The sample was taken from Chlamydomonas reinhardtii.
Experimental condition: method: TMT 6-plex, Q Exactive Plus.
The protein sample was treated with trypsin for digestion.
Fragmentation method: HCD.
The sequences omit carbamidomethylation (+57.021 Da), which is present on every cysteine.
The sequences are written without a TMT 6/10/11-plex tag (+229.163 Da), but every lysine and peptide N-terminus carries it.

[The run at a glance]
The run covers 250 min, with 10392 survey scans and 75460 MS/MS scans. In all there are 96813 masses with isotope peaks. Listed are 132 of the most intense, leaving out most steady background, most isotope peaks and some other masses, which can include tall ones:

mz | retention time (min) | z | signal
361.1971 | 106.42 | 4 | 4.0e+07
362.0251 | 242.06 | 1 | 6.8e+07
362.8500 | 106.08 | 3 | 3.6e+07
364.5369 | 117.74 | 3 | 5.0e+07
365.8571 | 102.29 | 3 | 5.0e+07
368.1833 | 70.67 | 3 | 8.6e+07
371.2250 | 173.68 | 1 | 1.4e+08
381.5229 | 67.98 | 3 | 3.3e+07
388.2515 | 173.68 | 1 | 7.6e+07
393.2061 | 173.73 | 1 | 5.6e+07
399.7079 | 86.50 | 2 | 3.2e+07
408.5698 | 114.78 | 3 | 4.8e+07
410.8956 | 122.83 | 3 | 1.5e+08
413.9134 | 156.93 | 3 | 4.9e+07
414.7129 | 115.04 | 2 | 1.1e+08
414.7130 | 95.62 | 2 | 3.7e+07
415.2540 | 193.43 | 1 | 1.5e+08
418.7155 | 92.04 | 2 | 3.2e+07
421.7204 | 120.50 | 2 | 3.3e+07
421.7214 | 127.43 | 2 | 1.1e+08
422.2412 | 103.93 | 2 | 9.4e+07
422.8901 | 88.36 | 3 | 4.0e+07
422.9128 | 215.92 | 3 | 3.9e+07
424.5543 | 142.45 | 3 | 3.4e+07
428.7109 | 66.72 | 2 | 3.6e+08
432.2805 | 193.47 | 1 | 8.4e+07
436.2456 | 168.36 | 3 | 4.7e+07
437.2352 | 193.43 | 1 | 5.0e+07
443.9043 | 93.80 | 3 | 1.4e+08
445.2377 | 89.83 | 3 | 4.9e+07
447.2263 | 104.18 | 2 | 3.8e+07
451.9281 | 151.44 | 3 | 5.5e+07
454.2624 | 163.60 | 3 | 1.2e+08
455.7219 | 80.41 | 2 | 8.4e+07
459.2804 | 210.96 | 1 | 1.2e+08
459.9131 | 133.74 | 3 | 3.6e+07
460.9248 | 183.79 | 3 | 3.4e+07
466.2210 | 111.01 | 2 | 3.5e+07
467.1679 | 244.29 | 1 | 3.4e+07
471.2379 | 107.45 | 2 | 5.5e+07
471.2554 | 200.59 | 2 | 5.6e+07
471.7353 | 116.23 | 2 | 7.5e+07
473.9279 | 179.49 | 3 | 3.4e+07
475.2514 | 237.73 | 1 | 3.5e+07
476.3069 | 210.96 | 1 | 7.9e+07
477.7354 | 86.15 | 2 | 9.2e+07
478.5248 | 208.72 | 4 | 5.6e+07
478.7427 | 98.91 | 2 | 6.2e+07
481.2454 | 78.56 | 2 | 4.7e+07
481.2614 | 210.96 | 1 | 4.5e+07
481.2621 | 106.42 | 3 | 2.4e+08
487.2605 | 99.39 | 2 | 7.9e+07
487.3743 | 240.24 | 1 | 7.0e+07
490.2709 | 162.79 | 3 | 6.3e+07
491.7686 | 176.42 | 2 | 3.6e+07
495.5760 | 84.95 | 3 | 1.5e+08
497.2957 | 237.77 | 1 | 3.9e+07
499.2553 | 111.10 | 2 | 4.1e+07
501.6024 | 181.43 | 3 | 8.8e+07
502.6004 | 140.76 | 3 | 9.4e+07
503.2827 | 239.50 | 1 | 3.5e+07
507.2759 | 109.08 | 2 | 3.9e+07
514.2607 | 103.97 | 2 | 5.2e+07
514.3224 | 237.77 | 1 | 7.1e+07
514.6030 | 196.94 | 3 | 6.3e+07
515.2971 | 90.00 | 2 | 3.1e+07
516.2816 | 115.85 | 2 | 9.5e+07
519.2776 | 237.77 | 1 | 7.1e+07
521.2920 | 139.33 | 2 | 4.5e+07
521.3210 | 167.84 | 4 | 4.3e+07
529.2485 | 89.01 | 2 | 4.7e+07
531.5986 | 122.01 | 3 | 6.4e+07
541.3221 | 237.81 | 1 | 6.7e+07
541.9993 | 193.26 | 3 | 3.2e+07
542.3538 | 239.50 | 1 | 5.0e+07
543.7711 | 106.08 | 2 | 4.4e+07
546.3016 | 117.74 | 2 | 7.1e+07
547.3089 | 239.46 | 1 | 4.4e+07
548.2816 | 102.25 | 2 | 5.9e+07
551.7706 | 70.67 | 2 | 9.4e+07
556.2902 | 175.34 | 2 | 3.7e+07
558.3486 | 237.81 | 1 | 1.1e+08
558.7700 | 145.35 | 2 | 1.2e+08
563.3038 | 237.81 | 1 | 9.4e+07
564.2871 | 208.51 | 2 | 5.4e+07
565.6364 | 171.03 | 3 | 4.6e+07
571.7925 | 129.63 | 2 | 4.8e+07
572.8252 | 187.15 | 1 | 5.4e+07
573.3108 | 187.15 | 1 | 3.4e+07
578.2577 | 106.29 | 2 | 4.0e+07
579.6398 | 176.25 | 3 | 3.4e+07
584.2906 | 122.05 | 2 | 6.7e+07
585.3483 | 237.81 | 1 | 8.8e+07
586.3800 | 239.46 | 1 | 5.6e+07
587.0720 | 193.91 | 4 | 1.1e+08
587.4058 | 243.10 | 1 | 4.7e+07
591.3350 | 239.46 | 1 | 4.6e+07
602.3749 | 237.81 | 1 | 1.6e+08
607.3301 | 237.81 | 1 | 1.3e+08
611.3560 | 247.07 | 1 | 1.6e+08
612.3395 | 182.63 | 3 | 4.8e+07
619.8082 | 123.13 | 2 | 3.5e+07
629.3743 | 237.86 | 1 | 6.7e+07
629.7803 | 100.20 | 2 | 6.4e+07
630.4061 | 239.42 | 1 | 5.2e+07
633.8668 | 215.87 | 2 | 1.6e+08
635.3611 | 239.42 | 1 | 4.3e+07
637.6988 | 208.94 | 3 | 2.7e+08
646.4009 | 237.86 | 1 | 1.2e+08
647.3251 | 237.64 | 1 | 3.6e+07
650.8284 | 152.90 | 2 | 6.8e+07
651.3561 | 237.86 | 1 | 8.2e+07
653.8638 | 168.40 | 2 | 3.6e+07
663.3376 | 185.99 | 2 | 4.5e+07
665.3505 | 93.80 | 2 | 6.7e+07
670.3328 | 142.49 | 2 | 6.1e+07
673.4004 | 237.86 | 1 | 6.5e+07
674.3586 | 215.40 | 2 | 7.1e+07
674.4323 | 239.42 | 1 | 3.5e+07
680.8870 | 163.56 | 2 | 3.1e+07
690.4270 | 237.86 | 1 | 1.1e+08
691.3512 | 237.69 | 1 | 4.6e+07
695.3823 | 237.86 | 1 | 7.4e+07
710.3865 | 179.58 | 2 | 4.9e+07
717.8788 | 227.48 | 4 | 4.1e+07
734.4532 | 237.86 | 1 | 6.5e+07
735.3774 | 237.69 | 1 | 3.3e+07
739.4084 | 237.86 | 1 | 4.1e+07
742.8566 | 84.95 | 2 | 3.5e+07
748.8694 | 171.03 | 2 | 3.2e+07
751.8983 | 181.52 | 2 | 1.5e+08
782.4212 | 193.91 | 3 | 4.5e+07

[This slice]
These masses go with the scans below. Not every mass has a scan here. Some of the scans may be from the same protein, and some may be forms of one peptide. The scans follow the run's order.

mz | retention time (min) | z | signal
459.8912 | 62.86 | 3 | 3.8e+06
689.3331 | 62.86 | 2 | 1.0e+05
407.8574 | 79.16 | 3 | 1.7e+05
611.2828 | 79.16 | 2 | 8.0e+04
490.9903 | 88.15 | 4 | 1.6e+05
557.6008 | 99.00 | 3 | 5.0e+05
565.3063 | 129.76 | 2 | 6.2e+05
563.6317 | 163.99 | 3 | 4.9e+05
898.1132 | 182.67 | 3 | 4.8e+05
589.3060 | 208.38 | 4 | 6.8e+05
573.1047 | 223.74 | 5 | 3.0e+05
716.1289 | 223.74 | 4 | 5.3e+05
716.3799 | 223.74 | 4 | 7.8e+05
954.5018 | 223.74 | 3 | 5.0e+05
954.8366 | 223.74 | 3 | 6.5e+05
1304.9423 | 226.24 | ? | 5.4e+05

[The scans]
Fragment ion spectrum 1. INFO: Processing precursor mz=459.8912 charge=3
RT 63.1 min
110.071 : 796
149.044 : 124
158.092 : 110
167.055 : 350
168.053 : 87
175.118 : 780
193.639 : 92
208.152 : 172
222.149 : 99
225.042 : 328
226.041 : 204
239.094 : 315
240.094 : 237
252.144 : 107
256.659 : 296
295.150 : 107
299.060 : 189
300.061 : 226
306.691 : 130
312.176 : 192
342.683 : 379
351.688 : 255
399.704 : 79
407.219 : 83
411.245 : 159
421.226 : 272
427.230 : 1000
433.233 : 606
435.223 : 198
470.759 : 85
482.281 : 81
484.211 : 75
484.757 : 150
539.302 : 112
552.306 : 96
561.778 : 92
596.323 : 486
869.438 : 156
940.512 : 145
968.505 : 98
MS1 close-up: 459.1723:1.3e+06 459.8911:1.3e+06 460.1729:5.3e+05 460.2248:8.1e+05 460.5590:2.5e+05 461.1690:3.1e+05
Putative IDs: {"RGS(+79.97)GDGGAVHR": "very high, 99%"}
Protein: PAS domain-containing protein (CHLRE_08g361950v5, A0A2K3DGJ3)
Explained peaks:
110.071 : 796 imm. H
149.044 : 124 ?
158.092 : 110 y1-NH3+
167.055 : 350 ?
168.053 : 87 ?
175.118 : 780 y1+
193.639 : 92 b1++
208.152 : 172 ?
222.149 : 99 b2++
225.042 : 328 ?
226.041 : 204 ?
239.094 : 315 ?
240.094 : 237 ?
252.144 : 107 ?
256.659 : 296 b3-H3PO4++
295.150 : 107 y2-NH3+
299.060 : 189 ?
300.061 : 226 ?
306.691 : 130 ?
312.176 : 192 y2+
342.683 : 379 b5-H3PO4++
351.688 : 255 ?
399.704 : 79 b7-H3PO4++
407.219 : 83 ?
411.245 : 159 y3+
421.226 : 272 ?
427.230 : 1000 precursor-H3PO4+++
433.233 : 606 ?
435.223 : 198 b8-H3PO4++
470.759 : 85 ?
482.281 : 81 y4+
484.211 : 75 b8++
484.757 : 150 b9-H3PO4++
539.302 : 112 y5+
552.306 : 96 ?
561.778 : 92 ?
596.323 : 486 y6+
869.438 : 156 b8-H3PO4+
940.512 : 145 ?
968.505 : 98 b9-H3PO4+

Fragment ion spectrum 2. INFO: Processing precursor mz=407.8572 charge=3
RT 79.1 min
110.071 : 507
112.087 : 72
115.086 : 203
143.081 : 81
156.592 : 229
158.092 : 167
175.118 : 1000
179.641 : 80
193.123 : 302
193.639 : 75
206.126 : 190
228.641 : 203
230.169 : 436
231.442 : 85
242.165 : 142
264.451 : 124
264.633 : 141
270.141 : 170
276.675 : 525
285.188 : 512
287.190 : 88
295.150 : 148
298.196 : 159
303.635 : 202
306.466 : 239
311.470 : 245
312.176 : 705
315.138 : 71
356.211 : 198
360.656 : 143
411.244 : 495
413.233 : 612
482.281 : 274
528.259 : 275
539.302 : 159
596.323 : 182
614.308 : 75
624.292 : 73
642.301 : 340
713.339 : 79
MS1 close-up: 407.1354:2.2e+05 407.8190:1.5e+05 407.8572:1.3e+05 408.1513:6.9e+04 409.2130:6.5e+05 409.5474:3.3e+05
Compared with scan 1, the neutral mass is about 156.10 Da lighter. The peaks in common include that scan's y1+, y2+, y3+, y4+, y5+ and y6+.
Putative IDs: {"GS(+79.97)GDGGAVHR": "very high, 99%"}
Protein: PAS domain-containing protein (CHLRE_08g361950v5, A0A2K3DGJ3)
Explained peaks:
110.071 : 507 imm. H
112.087 : 72 imm. R-NH3
115.086 : 203 ?
143.081 : 81 ?
156.592 : 229 y2++
158.092 : 167 y1-NH3+
175.118 : 1000 y1+
179.641 : 80 ?
193.123 : 302 ?
193.639 : 75 ?
206.126 : 190 y3++
228.641 : 203 ?
230.169 : 436 cleaved tag
231.442 : 85 ?
242.165 : 142 ?
264.451 : 124 ?
264.633 : 141 ?
270.141 : 170 ?
276.675 : 525 ?
285.188 : 512 ?
287.190 : 88 b1+
295.150 : 148 y2-NH3+
298.196 : 159 ?
303.635 : 202 ?
306.466 : 239 ?
311.470 : 245 ?
312.176 : 705 y2+
315.138 : 71 ?
356.211 : 198 b2-H3PO4+
360.656 : 143 ?
411.244 : 495 y3+
413.233 : 612 b3-H3PO4+
482.281 : 274 y4+
528.259 : 275 b4-H3PO4+
539.302 : 159 y5+
596.323 : 182 y6+
614.308 : 75 ?
624.292 : 73 ?
642.301 : 340 b6-H3PO4+
713.339 : 79 b7-H3PO4+

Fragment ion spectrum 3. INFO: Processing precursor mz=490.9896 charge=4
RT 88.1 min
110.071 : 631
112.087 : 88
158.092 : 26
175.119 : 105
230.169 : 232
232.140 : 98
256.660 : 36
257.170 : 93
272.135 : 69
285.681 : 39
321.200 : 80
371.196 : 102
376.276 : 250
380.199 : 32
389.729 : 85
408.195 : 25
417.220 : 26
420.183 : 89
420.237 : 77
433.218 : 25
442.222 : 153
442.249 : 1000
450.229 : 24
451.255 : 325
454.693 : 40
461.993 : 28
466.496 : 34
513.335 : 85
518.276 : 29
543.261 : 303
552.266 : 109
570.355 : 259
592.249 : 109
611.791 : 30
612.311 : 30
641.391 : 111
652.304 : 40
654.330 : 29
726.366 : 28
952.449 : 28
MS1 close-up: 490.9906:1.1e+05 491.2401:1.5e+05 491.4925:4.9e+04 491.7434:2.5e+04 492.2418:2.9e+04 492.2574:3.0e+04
Putative IDs: {"RGS(+79.97)GGDSAADHAGHK": "very high, 98%"}
Protein: PAS domain-containing protein (CHLRE_08g361950v5, A0A2K3DGJ3)
Explained peaks:
110.071 : 631 imm. H
112.087 : 88 imm. R-NH3
158.092 : 26 ?
175.119 : 105 ?
230.169 : 232 cleaved tag
232.140 : 98 ?
256.660 : 36 b3-H3PO4++
257.170 : 93 y2++
272.135 : 69 ?
285.681 : 39 y3++
321.200 : 80 y4++
371.196 : 102 b6-H3PO4++
376.276 : 250 y1+
380.199 : 32 ?
389.729 : 85 y5++
408.195 : 25 ?
417.220 : 26 ?
420.183 : 89 b6++
420.237 : 77 ?
433.218 : 25 ?
442.222 : 153 ?
442.249 : 1000 ?
450.229 : 24 b8-H3PO4++
451.255 : 325 ?
454.693 : 40 b7-H2O++
461.993 : 28 ?
466.496 : 34 precursor-H3PO4++++
513.335 : 85 y2+
518.276 : 29 y8++
543.261 : 303 b10-H3PO4++
552.266 : 109 ?
570.355 : 259 y3+
592.249 : 109 b10++
611.791 : 30 b11-H3PO4++
612.311 : 30 ?
641.391 : 111 y4+
652.304 : 40 ?
654.330 : 29 ?
726.366 : 28 ?
952.449 : 28 ?

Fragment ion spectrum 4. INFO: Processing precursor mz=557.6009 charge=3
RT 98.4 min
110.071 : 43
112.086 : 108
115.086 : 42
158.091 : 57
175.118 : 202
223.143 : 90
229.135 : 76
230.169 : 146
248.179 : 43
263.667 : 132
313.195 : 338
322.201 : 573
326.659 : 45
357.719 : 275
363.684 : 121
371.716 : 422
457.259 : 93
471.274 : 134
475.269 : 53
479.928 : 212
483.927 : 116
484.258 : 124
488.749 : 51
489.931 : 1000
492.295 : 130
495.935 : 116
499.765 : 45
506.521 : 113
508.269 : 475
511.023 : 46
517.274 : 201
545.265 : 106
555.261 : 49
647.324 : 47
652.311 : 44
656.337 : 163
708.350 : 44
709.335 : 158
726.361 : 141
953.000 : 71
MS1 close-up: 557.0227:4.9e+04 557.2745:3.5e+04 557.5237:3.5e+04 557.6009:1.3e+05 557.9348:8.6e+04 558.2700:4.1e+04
Putative IDs: unidentified

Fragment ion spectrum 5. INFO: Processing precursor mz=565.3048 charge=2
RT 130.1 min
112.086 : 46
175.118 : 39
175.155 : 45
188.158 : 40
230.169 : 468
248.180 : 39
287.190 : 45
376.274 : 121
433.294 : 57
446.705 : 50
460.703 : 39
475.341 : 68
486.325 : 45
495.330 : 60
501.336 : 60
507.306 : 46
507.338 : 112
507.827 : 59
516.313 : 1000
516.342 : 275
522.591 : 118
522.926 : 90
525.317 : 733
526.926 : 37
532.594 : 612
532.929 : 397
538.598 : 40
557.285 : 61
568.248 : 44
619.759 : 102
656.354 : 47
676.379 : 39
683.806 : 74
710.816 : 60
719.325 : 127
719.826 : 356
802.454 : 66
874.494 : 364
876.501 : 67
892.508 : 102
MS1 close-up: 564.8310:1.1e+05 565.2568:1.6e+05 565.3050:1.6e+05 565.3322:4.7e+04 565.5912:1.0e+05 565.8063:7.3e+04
Putative IDs: {"GSGGS(+79.97)VK": "moderate, 65%", "GS(+79.97)GGSVK": "very low, 30%"}
The site of the modification is ambiguous.
Protein: PAS domain-containing protein (CHLRE_08g361950v5, A0A2K3DGJ3)
Explained peaks (best match):
112.086 : 46 ?
175.118 : 39 ?
175.155 : 45 ?
188.158 : 40 ?
230.169 : 468 cleaved tag
248.180 : 39 ?
287.190 : 45 b1+
376.274 : 121 y1+
433.294 : 57 ?
446.705 : 50 ?
460.703 : 39 ?
475.341 : 68 y2+
486.325 : 45 ?
495.330 : 60 ?
501.336 : 60 ?
507.306 : 46 ?
507.338 : 112 ?
507.827 : 59 ?
516.313 : 1000 precursor-H3PO4++
516.342 : 275 ?
522.591 : 118 ?
522.926 : 90 ?
525.317 : 733 ?
526.926 : 37 ?
532.594 : 612 ?
532.929 : 397 ?
538.598 : 40 ?
557.285 : 61 b5-H3PO4+
568.248 : 44 ?
619.759 : 102 ?
656.354 : 47 b6-H3PO4+
676.379 : 39 ?
683.806 : 74 ?
710.816 : 60 ?
719.325 : 127 ?
719.826 : 356 ?
802.454 : 66 ?
874.494 : 364 ?
876.501 : 67 ?
892.508 : 102 ?

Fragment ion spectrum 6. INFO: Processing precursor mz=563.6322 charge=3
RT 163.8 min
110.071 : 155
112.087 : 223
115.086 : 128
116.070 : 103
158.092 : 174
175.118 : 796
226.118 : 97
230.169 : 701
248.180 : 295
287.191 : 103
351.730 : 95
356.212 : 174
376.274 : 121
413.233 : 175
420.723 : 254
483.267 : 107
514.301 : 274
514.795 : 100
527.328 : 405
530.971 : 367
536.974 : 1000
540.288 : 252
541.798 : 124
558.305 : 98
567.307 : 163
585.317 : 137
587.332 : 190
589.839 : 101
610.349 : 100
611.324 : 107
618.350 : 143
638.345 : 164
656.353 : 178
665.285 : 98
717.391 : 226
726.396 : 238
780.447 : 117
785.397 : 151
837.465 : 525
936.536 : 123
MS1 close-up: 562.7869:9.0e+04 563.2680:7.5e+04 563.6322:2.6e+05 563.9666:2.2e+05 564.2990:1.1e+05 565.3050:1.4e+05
Putative IDs: {"GS(+79.97)GPGAVGGGRPLAAR": "high, 90%"}
Protein: PAS domain-containing protein (CHLRE_08g361950v5, A0A2K3DGJ3)
Explained peaks:
110.071 : 155 ?
112.087 : 223 imm. R-NH3
115.086 : 128 ?
116.070 : 103 ?
158.092 : 174 y1-NH3+
175.118 : 796 y1+
226.118 : 97 int PGA
230.169 : 701 cleaved tag
248.180 : 295 ?
287.191 : 103 b1+
351.730 : 95 ?
356.212 : 174 b2-H3PO4+
376.274 : 121 ?
413.233 : 175 b3-H3PO4+
420.723 : 254 ?
483.267 : 107 ?
514.301 : 274 ?
514.795 : 100 ?
527.328 : 405 y5+
530.971 : 367 precursor-H3PO4+++
536.974 : 1000 ?
540.288 : 252 ?
541.798 : 124 ?
558.305 : 98 ?
567.307 : 163 b5-H3PO4+
585.317 : 137 ?
587.332 : 190 ?
589.839 : 101 y13++
610.349 : 100 ?
611.324 : 107 ?
618.350 : 143 y14++
638.345 : 164 b6-H3PO4+
656.353 : 178 ?
665.285 : 98 b5+
717.391 : 226 ?
726.396 : 238 ?
780.447 : 117 y8-NH3+
785.397 : 151 ?
837.465 : 525 y9-NH3+
936.536 : 123 y10-NH3+

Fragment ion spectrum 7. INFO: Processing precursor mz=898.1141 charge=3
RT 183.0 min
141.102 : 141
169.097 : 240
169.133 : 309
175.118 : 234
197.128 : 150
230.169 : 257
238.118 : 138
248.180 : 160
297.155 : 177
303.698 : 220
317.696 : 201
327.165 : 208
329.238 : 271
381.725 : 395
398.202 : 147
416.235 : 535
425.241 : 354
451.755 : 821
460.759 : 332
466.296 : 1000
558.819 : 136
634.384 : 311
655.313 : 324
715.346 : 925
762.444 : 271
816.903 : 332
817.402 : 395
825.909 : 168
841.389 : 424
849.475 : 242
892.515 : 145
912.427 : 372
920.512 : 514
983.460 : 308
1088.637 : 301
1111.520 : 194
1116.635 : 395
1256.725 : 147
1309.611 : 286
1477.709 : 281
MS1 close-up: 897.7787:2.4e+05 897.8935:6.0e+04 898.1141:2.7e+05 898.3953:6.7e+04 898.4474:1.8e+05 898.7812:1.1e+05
Putative IDs: {"VHPAQSAPVPAPTGAAAGS(+79.97)PSGGGGQR isolated at M+1": "very high, 99%"}
Protein: Uncharacterized protein (CHLRE_09g400300v5, A0A2K3DCV9)
Explained peaks:
141.102 : 141 int PA-CO
169.097 : 240 int PA
169.133 : 309 int PV-CO
175.118 : 234 y1+
197.128 : 150 int PV
230.169 : 257 cleaved tag
238.118 : 138 ?
248.180 : 160 ?
297.155 : 177 int PAQ
303.698 : 220 ?
317.696 : 201 b4++
327.165 : 208 int APTG
329.238 : 271 b1+
381.725 : 395 b5++
398.202 : 147 int PTGAA
416.235 : 535 b6-H2O++
425.241 : 354 b6++
451.755 : 821 b7-H2O++
460.759 : 332 b7++
466.296 : 1000 b2+
558.819 : 136 b9++
634.384 : 311 b4+
655.313 : 324 y16-H3PO4++
715.346 : 925 y8+
762.444 : 271 b5+
816.903 : 332 ?
817.402 : 395 ?
825.909 : 168 ?
841.389 : 424 y10-H3PO4+
849.475 : 242 b6+
892.515 : 145 a7+
912.427 : 372 y11-H3PO4+
920.512 : 514 b7+
983.460 : 308 y12-H3PO4+
1088.637 : 301 a9+
1111.520 : 194 y14-H3PO4+
1116.635 : 395 b9+
1256.725 : 147 ?
1309.611 : 286 y16-H3PO4+
1477.709 : 281 y18-H3PO4+

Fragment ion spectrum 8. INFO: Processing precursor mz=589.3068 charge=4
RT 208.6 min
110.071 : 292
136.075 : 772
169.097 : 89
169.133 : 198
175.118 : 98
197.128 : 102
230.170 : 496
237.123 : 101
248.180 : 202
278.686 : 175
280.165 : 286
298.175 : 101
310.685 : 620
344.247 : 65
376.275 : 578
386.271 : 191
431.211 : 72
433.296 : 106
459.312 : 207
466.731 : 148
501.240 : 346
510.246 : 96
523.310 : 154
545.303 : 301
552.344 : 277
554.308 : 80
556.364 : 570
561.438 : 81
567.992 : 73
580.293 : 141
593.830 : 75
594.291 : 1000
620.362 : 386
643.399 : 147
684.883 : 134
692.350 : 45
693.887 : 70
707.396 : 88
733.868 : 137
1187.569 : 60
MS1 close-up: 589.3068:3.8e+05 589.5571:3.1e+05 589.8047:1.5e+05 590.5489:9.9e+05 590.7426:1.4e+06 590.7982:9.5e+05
Putative IDs: {"RPS(+79.97)PNASPAPVTYSPM(+15.99)K": "very high, 98%"}
Protein: PAS domain-containing protein (CHLRE_08g361950v5, A0A2K3DGJ3)
Explained peaks:
110.071 : 292 ?
136.075 : 772 imm. Y
169.097 : 89 int PA
169.133 : 198 int PV-CO
175.118 : 98 ?
197.128 : 102 int PV
230.170 : 496 cleaved tag
237.123 : 101 ?
248.180 : 202 ?
278.686 : 175 y3-CH4SO++
280.165 : 286 int PVT-H2O
298.175 : 101 int PVT
310.685 : 620 y3++
344.247 : 65 ?
376.275 : 578 y1+
386.271 : 191 b1+
431.211 : 72 b5++
433.296 : 106 ?
459.312 : 207 y2-CH4SO+
466.731 : 148 b6++
501.240 : 346 b7-H2O++
510.246 : 96 b7++
523.310 : 154 y2+
545.303 : 301 b9-H3PO4++
552.344 : 277 b3-H3PO4+
554.308 : 80 ?
556.364 : 570 y3-CH4SO+
561.438 : 81 ?
567.992 : 73 ?
580.293 : 141 ?
593.830 : 75 b10-H3PO4++
594.291 : 1000 b9++
620.362 : 386 y3+
643.399 : 147 y4-CH4SO+
684.883 : 134 ?
692.350 : 45 b11++
693.887 : 70 b12-H3PO4++
707.396 : 88 y4+
733.868 : 137 b12-H2O++
1187.569 : 60 b9+

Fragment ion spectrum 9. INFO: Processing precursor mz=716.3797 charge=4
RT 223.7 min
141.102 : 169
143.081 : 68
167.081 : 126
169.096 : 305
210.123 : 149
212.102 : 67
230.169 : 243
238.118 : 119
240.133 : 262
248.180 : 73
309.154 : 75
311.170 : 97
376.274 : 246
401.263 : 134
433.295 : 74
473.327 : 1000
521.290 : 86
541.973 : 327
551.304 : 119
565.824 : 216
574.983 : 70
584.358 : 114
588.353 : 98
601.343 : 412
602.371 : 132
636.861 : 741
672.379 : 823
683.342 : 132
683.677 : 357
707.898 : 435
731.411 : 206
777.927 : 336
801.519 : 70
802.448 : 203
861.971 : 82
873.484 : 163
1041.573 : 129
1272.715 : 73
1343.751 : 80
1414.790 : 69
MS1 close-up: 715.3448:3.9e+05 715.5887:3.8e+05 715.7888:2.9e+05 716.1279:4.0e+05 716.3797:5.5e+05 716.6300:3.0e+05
Putative IDs: {"KVDAEEAAAAAS(+79.97)PAPAAAEEPK isolated at M+1": "very high, 99%"}
Protein: Thioredoxin domain-containing protein (CHLRE_02g093750v5, A0A2K3E1G0)
Explained peaks:
141.102 : 169 int PA-CO
143.081 : 68 int AA
167.081 : 126 ?
169.096 : 305 int PA
210.123 : 149 ?
212.102 : 67 ?
230.169 : 243 cleaved tag
238.118 : 119 ?
240.133 : 262 int APA
248.180 : 73 ?
309.154 : 75 ?
311.170 : 97 int APAA
376.274 : 246 y1+
401.263 : 134 b3++
433.295 : 74 ?
473.327 : 1000 y2+
521.290 : 86 y8++
541.973 : 327 ?
551.304 : 119 ?
565.824 : 216 b6++
574.983 : 70 ?
584.358 : 114 y3-H2O+
588.353 : 98 ?
601.343 : 412 b7++
602.371 : 132 y3+
636.861 : 741 b8++
672.379 : 823 b9++
683.342 : 132 ?
683.677 : 357 ?
707.898 : 435 b10++
731.411 : 206 y4+
777.927 : 336 b12-H3PO4++
801.519 : 70 b3+
802.448 : 203 y5+
861.971 : 82 b14-H3PO4++
873.484 : 163 y6+
1041.573 : 129 y8+
1272.715 : 73 b8+
1343.751 : 80 b9+
1414.790 : 69 b10+

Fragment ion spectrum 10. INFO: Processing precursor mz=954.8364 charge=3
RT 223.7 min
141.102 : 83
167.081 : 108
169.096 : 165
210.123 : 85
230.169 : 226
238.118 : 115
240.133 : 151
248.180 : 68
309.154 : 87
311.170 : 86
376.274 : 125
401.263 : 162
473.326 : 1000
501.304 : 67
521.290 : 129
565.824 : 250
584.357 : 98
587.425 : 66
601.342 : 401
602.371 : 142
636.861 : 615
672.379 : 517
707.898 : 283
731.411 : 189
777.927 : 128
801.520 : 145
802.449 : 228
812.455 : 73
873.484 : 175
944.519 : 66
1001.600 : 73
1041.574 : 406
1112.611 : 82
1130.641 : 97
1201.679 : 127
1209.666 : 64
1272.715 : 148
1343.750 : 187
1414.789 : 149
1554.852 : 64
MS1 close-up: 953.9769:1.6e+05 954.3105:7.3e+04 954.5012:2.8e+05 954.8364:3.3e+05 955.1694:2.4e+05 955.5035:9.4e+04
Putative IDs: {"KVDAEEAAAAAS(+79.97)PAPAAAEEPK isolated at M+1": "very high, 99%"}
Protein: Thioredoxin domain-containing protein (CHLRE_02g093750v5, A0A2K3E1G0)
Explained peaks:
141.102 : 83 int PA-CO
167.081 : 108 ?
169.096 : 165 int PA
210.123 : 85 ?
230.169 : 226 cleaved tag
238.118 : 115 ?
240.133 : 151 int APA
248.180 : 68 ?
309.154 : 87 ?
311.170 : 86 int APAA
376.274 : 125 y1+
401.263 : 162 b3++
473.326 : 1000 y2+
501.304 : 67 b5++
521.290 : 129 y8++
565.824 : 250 b6++
584.357 : 98 y3-H2O+
587.425 : 66 b1+
601.342 : 401 b7++
602.371 : 142 y3+
636.861 : 615 b8++
672.379 : 517 b9++
707.898 : 283 b10++
731.411 : 189 y4+
777.927 : 128 b12-H3PO4++
801.520 : 145 b3+
802.449 : 228 y5+
812.455 : 73 ?
873.484 : 175 y6+
944.519 : 66 y7+
1001.600 : 73 b5+
1041.574 : 406 y8+
1112.611 : 82 y9+
1130.641 : 97 b6+
1201.679 : 127 b7+
1209.666 : 64 y10+
1272.715 : 148 b8+
1343.750 : 187 b9+
1414.789 : 149 b10+
1554.852 : 64 b12-H3PO4+

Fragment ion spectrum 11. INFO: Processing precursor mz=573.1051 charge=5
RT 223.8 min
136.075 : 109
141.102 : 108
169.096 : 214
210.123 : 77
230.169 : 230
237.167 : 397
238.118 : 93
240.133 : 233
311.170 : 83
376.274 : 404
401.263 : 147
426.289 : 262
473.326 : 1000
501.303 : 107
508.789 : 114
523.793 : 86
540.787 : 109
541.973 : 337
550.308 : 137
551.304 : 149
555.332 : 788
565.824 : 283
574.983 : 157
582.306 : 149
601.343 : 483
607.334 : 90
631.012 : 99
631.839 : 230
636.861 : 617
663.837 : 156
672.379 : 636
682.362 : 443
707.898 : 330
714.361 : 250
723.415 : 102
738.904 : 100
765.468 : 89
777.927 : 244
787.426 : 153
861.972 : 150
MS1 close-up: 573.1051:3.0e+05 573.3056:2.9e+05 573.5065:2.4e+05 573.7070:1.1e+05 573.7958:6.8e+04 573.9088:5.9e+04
Putative IDs: {"KVDAEEAAAAAS(+79.97)PAPAAAEEPK": "very high, 99%"}
Protein: Thioredoxin domain-containing protein (CHLRE_02g093750v5, A0A2K3E1G0)
Explained peaks:
136.075 : 109 ?
141.102 : 108 int PA-CO
169.096 : 214 int PA
210.123 : 77 ?
230.169 : 230 cleaved tag
237.167 : 397 y2++
238.118 : 93 ?
240.133 : 233 int APA
311.170 : 83 int APAA
376.274 : 404 y1+
401.263 : 147 b3++
426.289 : 262 ?
473.326 : 1000 y2+
501.303 : 107 b5++
508.789 : 114 ?
523.793 : 86 ?
540.787 : 109 ?
541.973 : 337 ?
550.308 : 137 ?
551.304 : 149 ?
555.332 : 788 ?
565.824 : 283 b6++
574.983 : 157 ?
582.306 : 149 ?
601.343 : 483 b7++
607.334 : 90 ?
631.012 : 99 ?
631.839 : 230 ?
636.861 : 617 b8++
663.837 : 156 ?
672.379 : 636 b9++
682.362 : 443 ?
707.898 : 330 b10++
714.361 : 250 ?
723.415 : 102 ?
738.904 : 100 ?
765.468 : 89 ?
777.927 : 244 b12-H3PO4++
787.426 : 153 ?
861.972 : 150 b14-H3PO4++

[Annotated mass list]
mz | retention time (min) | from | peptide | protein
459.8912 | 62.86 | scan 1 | RGS(+79.97)GDGGAVHR | PAS domain-containing protein (A0A2K3DGJ3)
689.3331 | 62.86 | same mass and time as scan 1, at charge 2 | RGS(+79.97)GDGGAVHR | PAS domain-containing protein (A0A2K3DGJ3)
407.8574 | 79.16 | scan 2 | GS(+79.97)GDGGAVHR | PAS domain-containing protein (A0A2K3DGJ3)
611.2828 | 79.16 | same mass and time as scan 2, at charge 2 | GS(+79.97)GDGGAVHR | PAS domain-containing protein (A0A2K3DGJ3)
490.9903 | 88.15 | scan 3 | RGS(+79.97)GGDSAADHAGHK | PAS domain-containing protein (A0A2K3DGJ3)
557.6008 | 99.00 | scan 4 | unknown | -
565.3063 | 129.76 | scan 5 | GSGGS(+79.97)VK (site uncertain) | PAS domain-containing protein (A0A2K3DGJ3)
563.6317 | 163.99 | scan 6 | GS(+79.97)GPGAVGGGRPLAAR | PAS domain-containing protein (A0A2K3DGJ3)
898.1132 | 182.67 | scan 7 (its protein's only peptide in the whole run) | VHPAQSAPVPAPTGAAAGS(+79.97)PSGGGGQR isolated at M+1 | Uncharacterized protein (A0A2K3DCV9) (rests on one peptide)
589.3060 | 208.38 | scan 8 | RPS(+79.97)PNASPAPVTYSPM(+15.99)K | PAS domain-containing protein (A0A2K3DGJ3)
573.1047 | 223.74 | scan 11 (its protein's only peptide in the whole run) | KVDAEEAAAAAS(+79.97)PAPAAAEEPK | Thioredoxin domain-containing protein (A0A2K3E1G0) (rests on one peptide)
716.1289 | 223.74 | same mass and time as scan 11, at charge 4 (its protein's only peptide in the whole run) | KVDAEEAAAAAS(+79.97)PAPAAAEEPK | Thioredoxin domain-containing protein (A0A2K3E1G0) (rests on one peptide)
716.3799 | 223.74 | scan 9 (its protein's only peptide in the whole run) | KVDAEEAAAAAS(+79.97)PAPAAAEEPK isolated at M+1 | Thioredoxin domain-containing protein (A0A2K3E1G0) (rests on one peptide)
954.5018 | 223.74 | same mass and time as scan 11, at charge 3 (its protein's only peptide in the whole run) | KVDAEEAAAAAS(+79.97)PAPAAAEEPK | Thioredoxin domain-containing protein (A0A2K3E1G0) (rests on one peptide)
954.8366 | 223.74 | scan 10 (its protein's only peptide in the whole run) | KVDAEEAAAAAS(+79.97)PAPAAAEEPK isolated at M+1 | Thioredoxin domain-containing protein (A0A2K3E1G0) (rests on one peptide)
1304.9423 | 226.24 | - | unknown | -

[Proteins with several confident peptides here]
- Scans 1, 2, 3, 5, 6 and 8: 6 peptides of PAS domain-containing protein (CHLRE_08g361950v5, A0A2K3DGJ3). These scans cover residues 1615-1631, 1718-1733, 1907-1917, 2352-2366 and 2372-2378 of its 2884 residues.